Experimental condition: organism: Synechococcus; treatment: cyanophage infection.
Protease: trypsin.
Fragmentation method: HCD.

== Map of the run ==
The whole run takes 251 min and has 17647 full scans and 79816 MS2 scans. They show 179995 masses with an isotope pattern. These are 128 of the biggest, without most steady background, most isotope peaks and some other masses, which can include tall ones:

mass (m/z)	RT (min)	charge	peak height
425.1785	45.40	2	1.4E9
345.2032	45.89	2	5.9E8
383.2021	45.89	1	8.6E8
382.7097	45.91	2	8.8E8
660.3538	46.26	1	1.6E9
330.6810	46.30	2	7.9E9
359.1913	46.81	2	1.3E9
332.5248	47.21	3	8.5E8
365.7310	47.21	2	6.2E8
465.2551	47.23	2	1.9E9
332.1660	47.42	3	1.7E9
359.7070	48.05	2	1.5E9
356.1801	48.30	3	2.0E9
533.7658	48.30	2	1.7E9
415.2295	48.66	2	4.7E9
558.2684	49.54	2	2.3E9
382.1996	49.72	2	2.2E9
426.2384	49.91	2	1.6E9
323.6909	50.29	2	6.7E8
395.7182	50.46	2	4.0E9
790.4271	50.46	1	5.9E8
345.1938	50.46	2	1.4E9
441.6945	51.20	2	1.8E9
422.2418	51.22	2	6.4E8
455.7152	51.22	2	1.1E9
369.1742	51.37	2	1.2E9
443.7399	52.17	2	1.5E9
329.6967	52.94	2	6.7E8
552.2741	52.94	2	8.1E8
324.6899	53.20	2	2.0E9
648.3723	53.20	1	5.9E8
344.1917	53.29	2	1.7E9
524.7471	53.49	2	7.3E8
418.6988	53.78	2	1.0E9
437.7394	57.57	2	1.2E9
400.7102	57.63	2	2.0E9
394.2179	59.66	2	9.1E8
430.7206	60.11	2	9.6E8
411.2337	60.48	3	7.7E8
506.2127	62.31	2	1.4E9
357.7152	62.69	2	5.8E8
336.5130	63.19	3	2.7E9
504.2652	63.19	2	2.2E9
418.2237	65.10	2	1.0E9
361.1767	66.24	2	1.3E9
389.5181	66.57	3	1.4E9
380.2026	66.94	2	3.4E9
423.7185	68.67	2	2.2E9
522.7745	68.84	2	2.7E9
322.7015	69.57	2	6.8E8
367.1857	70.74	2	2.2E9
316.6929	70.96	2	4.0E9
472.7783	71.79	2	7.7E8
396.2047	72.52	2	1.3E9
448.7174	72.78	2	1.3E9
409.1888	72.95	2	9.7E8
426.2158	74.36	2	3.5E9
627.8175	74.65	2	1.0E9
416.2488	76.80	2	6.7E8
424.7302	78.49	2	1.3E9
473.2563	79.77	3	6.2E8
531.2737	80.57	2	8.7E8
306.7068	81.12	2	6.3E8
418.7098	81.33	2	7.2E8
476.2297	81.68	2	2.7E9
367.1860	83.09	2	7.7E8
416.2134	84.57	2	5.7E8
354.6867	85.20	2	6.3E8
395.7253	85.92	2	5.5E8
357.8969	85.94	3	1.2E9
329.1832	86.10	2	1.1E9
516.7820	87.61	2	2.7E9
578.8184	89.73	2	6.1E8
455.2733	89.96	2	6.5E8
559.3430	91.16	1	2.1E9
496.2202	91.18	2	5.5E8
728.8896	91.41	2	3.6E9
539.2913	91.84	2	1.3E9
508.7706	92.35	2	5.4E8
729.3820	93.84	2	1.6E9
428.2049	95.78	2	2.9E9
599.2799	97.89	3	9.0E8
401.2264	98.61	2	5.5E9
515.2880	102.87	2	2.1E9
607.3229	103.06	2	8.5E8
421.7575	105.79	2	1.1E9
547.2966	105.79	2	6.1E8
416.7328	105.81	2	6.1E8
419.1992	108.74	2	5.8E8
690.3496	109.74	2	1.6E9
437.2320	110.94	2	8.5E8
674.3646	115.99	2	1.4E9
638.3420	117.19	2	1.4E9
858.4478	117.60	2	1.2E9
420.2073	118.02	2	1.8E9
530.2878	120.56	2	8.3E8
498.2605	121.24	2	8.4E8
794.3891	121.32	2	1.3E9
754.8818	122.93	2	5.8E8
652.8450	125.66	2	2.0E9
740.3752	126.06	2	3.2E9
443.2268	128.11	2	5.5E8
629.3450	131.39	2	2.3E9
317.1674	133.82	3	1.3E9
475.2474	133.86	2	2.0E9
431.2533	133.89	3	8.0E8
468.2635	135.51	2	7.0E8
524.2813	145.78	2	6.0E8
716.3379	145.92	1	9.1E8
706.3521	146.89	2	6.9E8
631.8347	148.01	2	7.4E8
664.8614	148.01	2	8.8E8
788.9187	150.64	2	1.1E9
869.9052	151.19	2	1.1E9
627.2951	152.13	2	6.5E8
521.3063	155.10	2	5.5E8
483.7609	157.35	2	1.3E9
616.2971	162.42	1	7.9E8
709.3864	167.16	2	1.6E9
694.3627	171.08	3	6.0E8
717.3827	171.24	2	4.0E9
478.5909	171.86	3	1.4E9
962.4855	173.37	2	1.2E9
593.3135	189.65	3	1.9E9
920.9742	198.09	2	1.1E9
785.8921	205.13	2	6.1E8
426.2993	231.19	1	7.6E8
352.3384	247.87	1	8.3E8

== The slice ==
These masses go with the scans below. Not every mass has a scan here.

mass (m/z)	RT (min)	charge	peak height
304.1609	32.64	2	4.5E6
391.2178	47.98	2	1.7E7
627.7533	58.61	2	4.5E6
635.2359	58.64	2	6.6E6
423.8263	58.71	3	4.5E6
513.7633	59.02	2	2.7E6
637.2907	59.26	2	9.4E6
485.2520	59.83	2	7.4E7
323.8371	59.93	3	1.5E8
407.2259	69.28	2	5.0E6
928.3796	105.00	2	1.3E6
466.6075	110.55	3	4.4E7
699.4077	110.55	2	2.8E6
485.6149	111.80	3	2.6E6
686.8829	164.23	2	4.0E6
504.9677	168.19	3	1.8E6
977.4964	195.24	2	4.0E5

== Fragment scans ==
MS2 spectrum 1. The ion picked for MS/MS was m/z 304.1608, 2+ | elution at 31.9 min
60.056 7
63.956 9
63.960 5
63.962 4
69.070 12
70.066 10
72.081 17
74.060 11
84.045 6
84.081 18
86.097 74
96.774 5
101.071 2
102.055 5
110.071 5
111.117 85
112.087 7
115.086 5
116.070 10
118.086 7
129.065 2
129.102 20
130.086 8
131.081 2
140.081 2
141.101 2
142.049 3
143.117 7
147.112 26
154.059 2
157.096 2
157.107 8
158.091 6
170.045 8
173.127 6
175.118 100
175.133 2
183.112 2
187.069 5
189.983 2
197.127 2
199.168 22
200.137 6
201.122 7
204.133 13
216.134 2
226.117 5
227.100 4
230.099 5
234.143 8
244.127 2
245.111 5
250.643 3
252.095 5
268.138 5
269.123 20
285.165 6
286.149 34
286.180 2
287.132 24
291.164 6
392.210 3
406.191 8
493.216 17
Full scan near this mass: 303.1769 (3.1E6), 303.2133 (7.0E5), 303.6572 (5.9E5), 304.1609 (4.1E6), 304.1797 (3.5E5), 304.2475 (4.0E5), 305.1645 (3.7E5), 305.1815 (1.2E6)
Fragment matches: none
Best candidate: no confident match

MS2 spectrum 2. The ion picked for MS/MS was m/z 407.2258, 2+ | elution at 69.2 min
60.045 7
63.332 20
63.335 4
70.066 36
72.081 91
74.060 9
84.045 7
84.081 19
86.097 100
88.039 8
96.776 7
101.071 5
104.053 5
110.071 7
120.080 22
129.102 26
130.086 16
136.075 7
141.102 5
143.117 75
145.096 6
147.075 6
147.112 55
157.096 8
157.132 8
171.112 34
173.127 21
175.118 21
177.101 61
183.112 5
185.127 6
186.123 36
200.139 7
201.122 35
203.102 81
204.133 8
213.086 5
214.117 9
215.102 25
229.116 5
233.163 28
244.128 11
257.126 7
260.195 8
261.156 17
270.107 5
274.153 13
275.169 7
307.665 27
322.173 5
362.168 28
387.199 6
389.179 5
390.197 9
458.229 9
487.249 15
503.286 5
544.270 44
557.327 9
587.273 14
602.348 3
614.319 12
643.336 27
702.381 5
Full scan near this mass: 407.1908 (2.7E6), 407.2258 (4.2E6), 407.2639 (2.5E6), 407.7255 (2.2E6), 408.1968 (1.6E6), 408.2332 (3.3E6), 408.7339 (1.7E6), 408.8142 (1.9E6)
Fragment matches:
immonium P	70.066
immonium V	72.081
immonium K-NH3	84.081
immonium L/I	86.097
immonium D	88.039
y1-H2O+	129.102
y1-NH3+	130.086
a2+	143.117
y1+	147.112
internal VG	157.096
b2+	171.112
y2-H2O+	186.123
y2+	204.133
internal PD	213.086
y5++	244.128
internal GPD	270.107
y3+	275.169
y7++	322.173
y4+	390.197
y5+	487.249
y6+	544.270
y7+	643.336
Best candidate: GLVGPDAGK
P(correct): 99%

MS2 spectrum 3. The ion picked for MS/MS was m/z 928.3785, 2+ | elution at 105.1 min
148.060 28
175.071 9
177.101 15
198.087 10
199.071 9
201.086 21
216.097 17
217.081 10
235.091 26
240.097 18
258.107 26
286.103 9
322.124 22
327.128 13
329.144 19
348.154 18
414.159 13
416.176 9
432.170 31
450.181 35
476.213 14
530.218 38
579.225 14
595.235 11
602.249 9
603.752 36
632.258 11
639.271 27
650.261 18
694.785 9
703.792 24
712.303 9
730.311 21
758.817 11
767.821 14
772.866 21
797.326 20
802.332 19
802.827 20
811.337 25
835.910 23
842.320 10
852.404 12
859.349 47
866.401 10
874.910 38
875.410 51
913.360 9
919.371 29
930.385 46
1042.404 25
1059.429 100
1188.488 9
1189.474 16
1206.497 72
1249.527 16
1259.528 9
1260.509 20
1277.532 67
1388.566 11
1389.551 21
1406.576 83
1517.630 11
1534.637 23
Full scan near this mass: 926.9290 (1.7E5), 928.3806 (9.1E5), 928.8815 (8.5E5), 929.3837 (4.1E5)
Fragment matches:
y1+	148.060
internal SS	175.071
internal AE	201.086
a2+	216.097
y2-H2O+	217.081
y2+	235.091
internal EQ-H2O	240.097
internal EQ	258.107
y3+	322.124
internal AEQ	329.144
internal AEF	348.154
internal AEQS	416.176
y4-H2O+	432.170
y4+	450.181
internal FAEQ	476.213
b10++	530.218
y5+	579.225
b11-NH3++	595.235
b5+	602.249
b11++	603.752
b12++	639.271
y6+	650.261
b13-H2O++	694.785
b13++	703.792
b7-H2O+	712.303
b7+	730.311
b14-H2O++	758.817
b14++	767.821
y7+	797.326
b15-H2O++	802.332
b15-NH3++	802.827
b15++	811.337
b8-NH3+	842.320
b8+	859.349
b9-NH3+	913.360
p-H2O++	919.371
b9+	930.385
b10-NH3+	1042.404
b10+	1059.429
b11-H2O+	1188.488
b11-NH3+	1189.474
b11+	1206.497
b12-H2O+	1259.528
b12-NH3+	1260.509
b12+	1277.532
b13-H2O+	1388.566
b13-NH3+	1389.551
b13+	1406.576
b14+	1534.637
Best candidate: QDRDSGAEAEFAEQSSE
P(correct): 99%

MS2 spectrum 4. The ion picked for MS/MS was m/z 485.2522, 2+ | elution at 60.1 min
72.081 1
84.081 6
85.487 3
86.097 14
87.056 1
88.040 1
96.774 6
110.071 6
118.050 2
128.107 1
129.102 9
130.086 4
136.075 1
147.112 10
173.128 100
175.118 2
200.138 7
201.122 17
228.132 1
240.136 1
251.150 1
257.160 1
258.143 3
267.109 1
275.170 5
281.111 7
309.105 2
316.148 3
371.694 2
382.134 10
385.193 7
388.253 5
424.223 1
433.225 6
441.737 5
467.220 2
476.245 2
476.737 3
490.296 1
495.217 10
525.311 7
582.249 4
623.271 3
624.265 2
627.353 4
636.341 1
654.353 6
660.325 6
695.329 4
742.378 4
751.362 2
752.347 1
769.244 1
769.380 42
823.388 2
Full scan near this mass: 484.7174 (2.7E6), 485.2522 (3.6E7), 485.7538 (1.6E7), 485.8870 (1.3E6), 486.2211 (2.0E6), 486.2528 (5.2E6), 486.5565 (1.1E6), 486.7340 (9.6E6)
Fragment matches:
immonium K-NH3	84.081
immonium L/I	86.097
immonium D	88.040
immonium H	110.071
y1-H2O+	129.102
y1-NH3+	130.086
y1+	147.112
a2+	173.128
b2+	201.122
internal HI	251.150
y2-H2O+	257.160
y2-NH3+	258.143
internal EH	267.109
y2+	275.170
b3+	316.148
internal DEH	382.134
y6++	385.193
y3+	388.253
y7-NH3++	433.225
y7++	441.737
p-H2O++	476.245
p-NH3++	476.737
internal IDEH	495.217
y4+	525.311
b5+	582.249
y5-H2O+	636.341
y5+	654.353
b6+	695.329
y6-H2O+	751.362
y6-NH3+	752.347
y6+	769.380
b7+	823.388
Best candidate: SIDEHIQK
P(correct): 99%

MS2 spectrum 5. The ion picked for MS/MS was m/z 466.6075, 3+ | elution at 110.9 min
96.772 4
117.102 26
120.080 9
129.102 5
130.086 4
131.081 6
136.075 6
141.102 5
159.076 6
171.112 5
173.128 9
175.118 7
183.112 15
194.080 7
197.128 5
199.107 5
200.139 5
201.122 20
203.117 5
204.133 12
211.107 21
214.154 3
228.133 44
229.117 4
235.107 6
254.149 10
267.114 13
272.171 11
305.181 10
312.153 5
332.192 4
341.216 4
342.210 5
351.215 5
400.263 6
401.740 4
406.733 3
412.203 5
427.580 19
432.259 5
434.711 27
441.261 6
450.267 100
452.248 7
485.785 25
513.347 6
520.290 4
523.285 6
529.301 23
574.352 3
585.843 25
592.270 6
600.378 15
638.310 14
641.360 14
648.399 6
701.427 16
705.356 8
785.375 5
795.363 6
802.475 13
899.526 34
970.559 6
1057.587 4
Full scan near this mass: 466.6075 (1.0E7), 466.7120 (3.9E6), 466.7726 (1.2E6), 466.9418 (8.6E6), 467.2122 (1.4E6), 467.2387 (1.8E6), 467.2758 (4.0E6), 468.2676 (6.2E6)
Fragment matches:
internal SA-CO	131.081
internal SA	159.076
internal PT-CO	171.112
internal LS-CO	173.128
y1+	175.118
internal LS-H2O	183.112
internal PT	199.107
a2+	200.139
internal LS	201.122
b2-NH3+	211.107
b2+	228.133
y2+	272.171
b3+	341.216
y6-H2O++	342.210
y6++	351.215
y3+	400.263
y7++	401.740
y8-H2O++	441.261
y8++	450.267
y9++	485.785
y4+	513.347
y10-H2O++	520.290
y10++	529.301
y11++	585.843
y5+	600.378
y12-NH3++	641.360
y6+	701.427
y7+	802.475
y8+	899.526
y9+	970.559
y10+	1057.587
Best candidate: VQLSAPTTSLKPR
P(correct): 99%

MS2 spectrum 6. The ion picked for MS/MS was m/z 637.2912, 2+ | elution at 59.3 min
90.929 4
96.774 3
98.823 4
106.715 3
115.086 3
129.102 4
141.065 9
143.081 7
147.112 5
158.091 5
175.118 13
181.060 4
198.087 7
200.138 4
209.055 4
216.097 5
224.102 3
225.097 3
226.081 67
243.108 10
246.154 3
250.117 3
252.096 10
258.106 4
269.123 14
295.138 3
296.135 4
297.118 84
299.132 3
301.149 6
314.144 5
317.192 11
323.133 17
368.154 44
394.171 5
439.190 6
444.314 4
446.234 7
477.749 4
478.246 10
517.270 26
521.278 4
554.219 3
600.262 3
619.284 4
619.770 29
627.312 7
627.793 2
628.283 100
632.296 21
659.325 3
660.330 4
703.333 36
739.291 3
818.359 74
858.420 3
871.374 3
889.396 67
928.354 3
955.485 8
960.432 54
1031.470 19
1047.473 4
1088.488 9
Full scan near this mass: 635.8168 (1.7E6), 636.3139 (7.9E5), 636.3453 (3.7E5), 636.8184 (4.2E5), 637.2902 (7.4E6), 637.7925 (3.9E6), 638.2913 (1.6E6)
Fragment matches: none
Best candidate: unknown

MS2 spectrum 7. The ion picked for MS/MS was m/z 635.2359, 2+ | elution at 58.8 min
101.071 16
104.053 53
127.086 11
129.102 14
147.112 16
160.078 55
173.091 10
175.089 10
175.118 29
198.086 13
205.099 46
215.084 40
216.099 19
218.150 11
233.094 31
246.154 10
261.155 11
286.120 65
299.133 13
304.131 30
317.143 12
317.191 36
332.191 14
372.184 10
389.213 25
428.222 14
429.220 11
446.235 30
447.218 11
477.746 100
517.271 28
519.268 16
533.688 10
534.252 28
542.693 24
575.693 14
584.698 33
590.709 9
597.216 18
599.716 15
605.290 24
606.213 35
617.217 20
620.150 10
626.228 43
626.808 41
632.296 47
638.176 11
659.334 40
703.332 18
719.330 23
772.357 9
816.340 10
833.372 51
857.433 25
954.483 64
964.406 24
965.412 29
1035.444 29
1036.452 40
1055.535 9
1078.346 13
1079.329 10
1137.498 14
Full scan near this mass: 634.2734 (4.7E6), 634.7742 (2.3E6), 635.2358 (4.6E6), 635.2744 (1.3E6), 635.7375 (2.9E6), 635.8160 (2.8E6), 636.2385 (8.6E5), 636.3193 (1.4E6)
Fragment matches:
a1+	101.071
y1+	175.118
y2+	246.154
y3+	317.191
y4-H2O+	428.222
y4+	446.235
y5+	517.271
y11-H2O++	533.688
y11++	542.693
p-H2O++	626.228
y6+	632.296
b7+	638.176
y7+	703.332
Best candidate: QGAAADADAEAAR with an iron(III) ion in place of three protons (+52.911 Da); the site is not settled
P(correct): 90%

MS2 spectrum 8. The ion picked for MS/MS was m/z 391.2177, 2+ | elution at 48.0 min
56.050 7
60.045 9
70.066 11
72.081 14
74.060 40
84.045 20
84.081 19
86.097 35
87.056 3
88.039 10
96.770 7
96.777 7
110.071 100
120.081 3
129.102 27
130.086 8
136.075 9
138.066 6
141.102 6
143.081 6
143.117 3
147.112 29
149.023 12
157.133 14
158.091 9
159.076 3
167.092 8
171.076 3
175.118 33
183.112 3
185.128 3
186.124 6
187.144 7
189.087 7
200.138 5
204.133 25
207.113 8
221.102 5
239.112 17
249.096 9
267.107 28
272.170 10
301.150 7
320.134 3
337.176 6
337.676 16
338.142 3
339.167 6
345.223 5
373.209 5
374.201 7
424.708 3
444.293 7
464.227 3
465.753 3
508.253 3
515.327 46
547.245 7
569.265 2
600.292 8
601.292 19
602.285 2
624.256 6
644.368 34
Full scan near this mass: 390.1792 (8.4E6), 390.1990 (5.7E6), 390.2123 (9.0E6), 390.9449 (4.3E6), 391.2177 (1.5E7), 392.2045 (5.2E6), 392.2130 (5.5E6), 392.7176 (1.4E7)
Fragment matches:
immonium V	72.081
immonium E-H2O	84.045
immonium H	110.071
y1-NH3+	158.091
y1+	175.118
a2+	239.112
b2-H2O+	249.096
b2+	267.107
b3-H2O+	320.134
b3+	338.142
y3+	345.223
y4+	444.293
b5+	508.253
y5+	515.327
y6+	644.368
Best candidate: HEAVAVR
P(correct): 99%

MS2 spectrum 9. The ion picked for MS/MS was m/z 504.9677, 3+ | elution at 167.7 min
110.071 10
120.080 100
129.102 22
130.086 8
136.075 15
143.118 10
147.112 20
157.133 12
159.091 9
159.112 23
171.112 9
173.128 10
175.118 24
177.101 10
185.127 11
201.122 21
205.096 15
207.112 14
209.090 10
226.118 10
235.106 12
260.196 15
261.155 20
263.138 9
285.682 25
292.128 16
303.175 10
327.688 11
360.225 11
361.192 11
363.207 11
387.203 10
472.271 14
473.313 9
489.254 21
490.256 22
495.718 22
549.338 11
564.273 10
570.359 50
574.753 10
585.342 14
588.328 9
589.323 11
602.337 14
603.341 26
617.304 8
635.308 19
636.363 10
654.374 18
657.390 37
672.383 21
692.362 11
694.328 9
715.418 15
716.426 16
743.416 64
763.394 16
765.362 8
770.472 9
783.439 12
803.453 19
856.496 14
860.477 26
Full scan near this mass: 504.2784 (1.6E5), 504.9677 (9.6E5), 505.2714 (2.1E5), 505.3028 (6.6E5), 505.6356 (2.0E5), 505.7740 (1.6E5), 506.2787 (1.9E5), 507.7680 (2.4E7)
Fragment matches:
immonium F	120.080
y1-H2O+	129.102
y1-NH3+	130.086
y1+	147.112
internal AL-CO	157.133
internal AL	185.127
b3++	201.122
y2+	261.155
y5++	285.682
b6-H2O++	327.688
y3+	360.225
b7-H2O++	363.207
b4+	472.271
y4+	473.313
y5+	570.359
b5+	585.342
b6-H2O+	654.374
y6+	657.390
b6+	672.383
a7+	715.418
b7+	743.416
y7+	770.472
b8+	856.496
Best candidate: FRPALSALSPLVNK
P(correct): 99%

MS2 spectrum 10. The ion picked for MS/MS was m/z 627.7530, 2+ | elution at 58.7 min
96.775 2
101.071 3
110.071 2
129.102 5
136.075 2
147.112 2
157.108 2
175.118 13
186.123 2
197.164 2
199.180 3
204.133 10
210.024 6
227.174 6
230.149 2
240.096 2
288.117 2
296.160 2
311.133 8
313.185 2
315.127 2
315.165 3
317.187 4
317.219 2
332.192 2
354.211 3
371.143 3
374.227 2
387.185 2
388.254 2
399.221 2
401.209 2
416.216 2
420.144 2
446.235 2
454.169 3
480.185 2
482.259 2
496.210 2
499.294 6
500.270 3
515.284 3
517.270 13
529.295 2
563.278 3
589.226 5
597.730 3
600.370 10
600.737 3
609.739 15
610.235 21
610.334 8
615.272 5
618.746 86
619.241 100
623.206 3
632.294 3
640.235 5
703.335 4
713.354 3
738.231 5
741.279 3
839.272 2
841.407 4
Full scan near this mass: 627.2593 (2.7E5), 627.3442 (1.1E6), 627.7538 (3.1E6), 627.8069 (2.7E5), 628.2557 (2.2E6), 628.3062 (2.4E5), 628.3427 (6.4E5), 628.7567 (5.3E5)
Fragment matches:
a1+	101.071
y1-H2O+	157.108
y1+	175.118
b3-NH3+	240.096
b4-NH3+	311.133
y3+	317.187
y8-NH3++	420.144
y4+	446.235
y5+	517.270
y6-NH3+	615.272
p-H2O++	618.746
p-NH3++	619.241
b7+	623.206
y6+	632.294
y7+	703.335
b8+	738.231
y8-NH3+	839.272
Best candidate: QGAAADADAEAAR with a calcium ion in place of two protons (+37.947 Da); the site is not settled
P(correct): 40%

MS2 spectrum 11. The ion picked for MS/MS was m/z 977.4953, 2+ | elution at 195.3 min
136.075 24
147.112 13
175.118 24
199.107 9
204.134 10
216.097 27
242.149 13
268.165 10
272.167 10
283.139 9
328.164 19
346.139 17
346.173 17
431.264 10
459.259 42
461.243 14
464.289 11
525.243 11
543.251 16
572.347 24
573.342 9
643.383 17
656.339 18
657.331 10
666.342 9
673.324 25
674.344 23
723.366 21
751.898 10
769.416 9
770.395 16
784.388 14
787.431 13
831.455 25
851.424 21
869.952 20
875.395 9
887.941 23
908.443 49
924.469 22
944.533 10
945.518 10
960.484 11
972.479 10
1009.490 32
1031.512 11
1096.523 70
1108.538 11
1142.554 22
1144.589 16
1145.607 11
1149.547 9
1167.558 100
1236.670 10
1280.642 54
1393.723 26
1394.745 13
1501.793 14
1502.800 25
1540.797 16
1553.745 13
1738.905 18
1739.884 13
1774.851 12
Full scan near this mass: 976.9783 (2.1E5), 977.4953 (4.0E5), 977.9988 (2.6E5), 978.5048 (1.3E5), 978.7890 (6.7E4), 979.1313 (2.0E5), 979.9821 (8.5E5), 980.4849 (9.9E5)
Fragment matches:
internal PT	199.107
y1+	204.134
b2+	216.097
internal PTF-H2O	328.164
internal PTF	346.173
internal PTFL	459.259
y3+	464.289
b5-H2O+	543.251
internal PTFLIA	643.383
b6-H2O+	656.339
y5+	666.342
b6+	674.344
y6+	723.366
b7-H2O+	769.416
b7+	787.431
y8+	851.424
y17++	869.952
y9+	908.443
y10+	1009.490
y11+	1096.523
y12-H2O+	1149.547
y12+	1167.558
y13+	1280.642
y14+	1393.723
y15+	1540.797
y17+	1738.905
Best candidate: SQPTFLIASTGGAGSDFLK(cam)
P(correct): 60%
Other candidates: SQPTFLIASTGGAGSD(cam)FLK (10%)
The site of the modification is ambiguous.

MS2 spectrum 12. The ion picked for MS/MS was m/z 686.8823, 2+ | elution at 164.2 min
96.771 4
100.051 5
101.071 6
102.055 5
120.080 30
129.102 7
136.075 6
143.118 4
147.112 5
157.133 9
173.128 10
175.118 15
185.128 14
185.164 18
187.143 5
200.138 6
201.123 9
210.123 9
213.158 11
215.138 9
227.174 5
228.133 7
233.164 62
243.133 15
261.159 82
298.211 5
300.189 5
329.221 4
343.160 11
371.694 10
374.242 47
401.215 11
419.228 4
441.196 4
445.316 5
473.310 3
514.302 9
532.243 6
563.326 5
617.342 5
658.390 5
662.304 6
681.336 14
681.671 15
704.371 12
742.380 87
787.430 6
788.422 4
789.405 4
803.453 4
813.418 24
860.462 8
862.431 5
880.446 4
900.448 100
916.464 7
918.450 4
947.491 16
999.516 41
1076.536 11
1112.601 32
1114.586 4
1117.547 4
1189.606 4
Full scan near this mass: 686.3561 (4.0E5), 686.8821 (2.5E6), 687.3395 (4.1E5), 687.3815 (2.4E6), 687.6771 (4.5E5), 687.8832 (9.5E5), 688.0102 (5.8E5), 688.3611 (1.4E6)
Fragment matches:
immonium E	102.055
immonium F	120.080
y1+	175.118
internal LV-CO	185.164
internal LV	213.158
internal IL	227.174
a2+	233.164
b2+	261.159
internal LVS	300.189
y7++	371.694
b3+	374.242
a4+	445.316
b4+	473.310
y5+	532.243
y7+	742.380
y8+	813.418
y9+	900.448
y10+	999.516
y11+	1112.601
Best candidate: FILVSAPIGNGER
P(correct): 99%
Probably mixed in: ALLESGVSPMTLR/2 at m/z 687.38, with b2+ 185.128, b3+ 298.211, y5+ 617.342, y6+ 704.371, y8+ 860.462, y9+ 947.491, y10+ 1076.536

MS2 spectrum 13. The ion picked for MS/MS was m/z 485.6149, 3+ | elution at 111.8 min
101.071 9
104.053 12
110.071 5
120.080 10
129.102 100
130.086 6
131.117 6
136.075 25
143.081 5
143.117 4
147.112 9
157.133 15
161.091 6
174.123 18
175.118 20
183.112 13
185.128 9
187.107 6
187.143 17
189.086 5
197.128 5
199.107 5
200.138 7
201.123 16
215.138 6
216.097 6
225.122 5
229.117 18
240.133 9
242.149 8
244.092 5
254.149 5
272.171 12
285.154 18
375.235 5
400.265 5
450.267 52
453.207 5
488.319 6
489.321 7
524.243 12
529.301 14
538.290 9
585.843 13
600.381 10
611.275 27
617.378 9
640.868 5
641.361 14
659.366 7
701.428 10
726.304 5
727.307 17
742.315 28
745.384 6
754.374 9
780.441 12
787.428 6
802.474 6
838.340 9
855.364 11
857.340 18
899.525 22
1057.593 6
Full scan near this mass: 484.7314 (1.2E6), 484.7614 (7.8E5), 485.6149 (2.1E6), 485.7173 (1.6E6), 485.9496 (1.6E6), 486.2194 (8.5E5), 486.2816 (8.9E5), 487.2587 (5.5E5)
Relative to scan 5, this peptide measures about 57.02 Da heavier. Recurring here: that scan's y5+, y6+, y7+, y8+, y8++, y10+, y10++ and y11++. Moved by the same mass: that scan's b2+ to 285.154.
Fragment matches:
immonium Q	101.071
a1+	129.102
y1+	175.118
y2+	272.171
b2+	285.154
y3+	400.265
y8++	450.267
y10++	529.301
b5-H2O+	538.290
y11++	585.843
y5+	600.381
y12-NH3++	641.361
y6+	701.428
y7+	802.474
y8+	899.525
y10+	1057.593
Best candidate: (cam)-VQLSAPTTSLKPR
P(correct): 70%

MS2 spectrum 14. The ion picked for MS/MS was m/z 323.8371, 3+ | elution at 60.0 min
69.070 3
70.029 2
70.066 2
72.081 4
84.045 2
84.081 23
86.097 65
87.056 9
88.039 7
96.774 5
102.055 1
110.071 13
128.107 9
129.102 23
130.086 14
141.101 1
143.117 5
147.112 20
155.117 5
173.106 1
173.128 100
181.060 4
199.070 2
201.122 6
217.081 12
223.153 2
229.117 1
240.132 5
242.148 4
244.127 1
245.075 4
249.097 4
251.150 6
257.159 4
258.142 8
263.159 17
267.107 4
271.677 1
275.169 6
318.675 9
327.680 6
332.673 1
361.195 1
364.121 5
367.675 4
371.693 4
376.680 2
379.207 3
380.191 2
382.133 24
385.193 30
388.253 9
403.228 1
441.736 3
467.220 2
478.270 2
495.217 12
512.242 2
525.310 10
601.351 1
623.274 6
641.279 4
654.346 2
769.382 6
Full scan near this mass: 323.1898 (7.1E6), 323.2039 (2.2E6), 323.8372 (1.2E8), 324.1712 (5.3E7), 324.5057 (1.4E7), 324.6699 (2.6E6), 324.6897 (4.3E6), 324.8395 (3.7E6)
The same neutral mass as scan 4, at another charge and at about the same time. Recurring here: that scan's b2+, y1+, y2+, y3+, y4+, y6+, y6++ and y7++.
Fragment matches:
immonium E-H2O	84.045
immonium K-NH3	84.081
immonium L/I	86.097
immonium D	88.039
immonium E	102.055
immonium H	110.071
y1-H2O+	129.102
y1-NH3+	130.086
y1+	147.112
a2+	173.128
b2+	201.122
internal DE-CO	217.081
internal HI-CO	223.153
internal ID	229.117
internal IQ	242.148
internal DE	245.075
internal EH-H2O	249.097
internal HI	251.150
y2-H2O+	257.159
y2-NH3+	258.142
y4++	263.159
internal EH	267.107
y2+	275.169
y5-H2O++	318.675
y5++	327.680
internal DEH-H2O	364.121
y6-NH3++	376.680
internal HIQ	379.207
internal EHI	380.191
internal DEH	382.133
y6++	385.193
y3+	388.253
y7++	441.736
internal IDEH	495.217
y4+	525.310
y6+	769.382
Best candidate: SIDEHIQK
P(correct): 99%

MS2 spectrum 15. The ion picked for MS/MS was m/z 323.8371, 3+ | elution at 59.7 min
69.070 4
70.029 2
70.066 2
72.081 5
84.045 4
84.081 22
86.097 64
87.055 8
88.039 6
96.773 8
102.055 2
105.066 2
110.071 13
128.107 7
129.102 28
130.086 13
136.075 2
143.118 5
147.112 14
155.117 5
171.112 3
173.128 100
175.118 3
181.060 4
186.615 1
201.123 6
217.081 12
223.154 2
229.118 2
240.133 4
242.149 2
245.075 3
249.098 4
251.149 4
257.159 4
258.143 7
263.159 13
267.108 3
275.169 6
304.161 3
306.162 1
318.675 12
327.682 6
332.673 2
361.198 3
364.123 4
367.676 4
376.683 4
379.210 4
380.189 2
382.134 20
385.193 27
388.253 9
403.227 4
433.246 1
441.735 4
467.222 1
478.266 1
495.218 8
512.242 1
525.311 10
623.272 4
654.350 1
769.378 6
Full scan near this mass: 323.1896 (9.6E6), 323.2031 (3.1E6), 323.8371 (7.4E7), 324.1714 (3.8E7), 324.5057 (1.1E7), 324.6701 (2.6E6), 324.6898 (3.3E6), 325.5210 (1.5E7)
The same precursor as scan 14 and at about the same time. Shared peaks include scan 14's y2+, y3+, y4+, y4++, y5++, y6+, y6++ and y7++.
Fragment matches:
immonium E-H2O	84.045
immonium K-NH3	84.081
immonium L/I	86.097
immonium D	88.039
immonium E	102.055
immonium H	110.071
y1-H2O+	129.102
y1-NH3+	130.086
y1+	147.112
a2+	173.128
b2+	201.123
internal DE-CO	217.081
internal HI-CO	223.154
internal ID	229.118
internal IQ	242.149
internal DE	245.075
internal EH-H2O	249.098
internal HI	251.149
y2-H2O+	257.159
y2-NH3+	258.143
y4++	263.159
internal EH	267.108
y2+	275.169
y5-H2O++	318.675
y5++	327.682
internal DEH-H2O	364.123
y6-NH3++	376.683
internal EHI	380.189
internal DEH	382.134
y6++	385.193
y3+	388.253
y7++	441.735
internal IDEH	495.218
y4+	525.311
y5+	654.350
y6+	769.378
Best candidate: SIDEHIQK
P(correct): 99%

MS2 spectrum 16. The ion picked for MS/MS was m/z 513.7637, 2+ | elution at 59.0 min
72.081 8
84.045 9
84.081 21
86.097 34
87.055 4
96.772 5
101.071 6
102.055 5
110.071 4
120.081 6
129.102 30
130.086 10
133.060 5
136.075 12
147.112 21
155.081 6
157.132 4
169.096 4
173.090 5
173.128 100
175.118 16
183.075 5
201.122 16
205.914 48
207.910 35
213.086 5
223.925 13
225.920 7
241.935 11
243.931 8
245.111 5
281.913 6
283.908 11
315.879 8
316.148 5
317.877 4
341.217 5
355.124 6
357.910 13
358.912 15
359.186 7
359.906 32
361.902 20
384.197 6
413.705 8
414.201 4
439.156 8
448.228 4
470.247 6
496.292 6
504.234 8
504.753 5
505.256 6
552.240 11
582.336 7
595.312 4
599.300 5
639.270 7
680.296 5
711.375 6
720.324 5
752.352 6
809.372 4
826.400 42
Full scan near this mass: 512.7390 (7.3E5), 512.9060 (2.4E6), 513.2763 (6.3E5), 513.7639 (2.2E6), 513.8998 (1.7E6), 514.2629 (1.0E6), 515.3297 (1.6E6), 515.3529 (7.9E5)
Relative to scan 4, the neutral mass is about 57.02 Da heavier. The peaks in common include scan 4's b2+, b3+ and y1+. Moved by the same mass: that scan's b5+ to 639.270, b6+ to 752.352, y4+ to 582.336, y5+ to 711.375, y6+ to 826.400.
Fragment matches:
immonium E-H2O	84.045
immonium K-NH3	84.081
immonium L/I	86.097
immonium Q	101.071
immonium E	102.055
immonium H	110.071
y1-H2O+	129.102
y1-NH3+	130.086
y1+	147.112
a2+	173.128
b2+	201.122
b3+	316.148
y6++	413.705
internal DEH(cam)	439.156
y7++	470.247
p-H2O++	504.753
p-H2O++ isotope	505.256
internal IDEH(cam)	552.240
y4+	582.336
b5+	639.270
y5+	711.375
b6+	752.352
y6-NH3+	809.372
y6+	826.400
Best candidate: SIDEH(cam)IQK
P(correct): 75%

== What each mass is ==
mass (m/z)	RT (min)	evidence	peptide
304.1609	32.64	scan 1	no label
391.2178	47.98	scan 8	HEAVAVR
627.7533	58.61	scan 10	QGAAADADAEAAR with a calcium ion in place of two protons (+37.947 Da) (unlocalised) (only a guess)
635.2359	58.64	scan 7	QGAAADADAEAAR + an iron(III) ion in place of three protons (+52.911 Da) (site open)
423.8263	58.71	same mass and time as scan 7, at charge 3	QGAAADADAEAAR and an iron(III) ion in place of three protons (+52.911 Da), position not fixed by the fragments
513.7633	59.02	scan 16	SIDEH(cam)IQK (uncertain)
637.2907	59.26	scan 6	no label
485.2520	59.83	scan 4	SIDEHIQK
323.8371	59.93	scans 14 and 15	SIDEHIQK
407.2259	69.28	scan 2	GLVGPDAGK
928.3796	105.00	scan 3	QDRDSGAEAEFAEQSSE
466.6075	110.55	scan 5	VQLSAPTTSLKPR
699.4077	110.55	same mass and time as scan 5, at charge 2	VQLSAPTTSLKPR
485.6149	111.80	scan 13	(cam)-VQLSAPTTSLKPR (uncertain)
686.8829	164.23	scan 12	FILVSAPIGNGER
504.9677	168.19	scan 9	FRPALSALSPLVNK
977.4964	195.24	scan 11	SQPTFLIASTGGAGSDFLK(cam) (uncertain)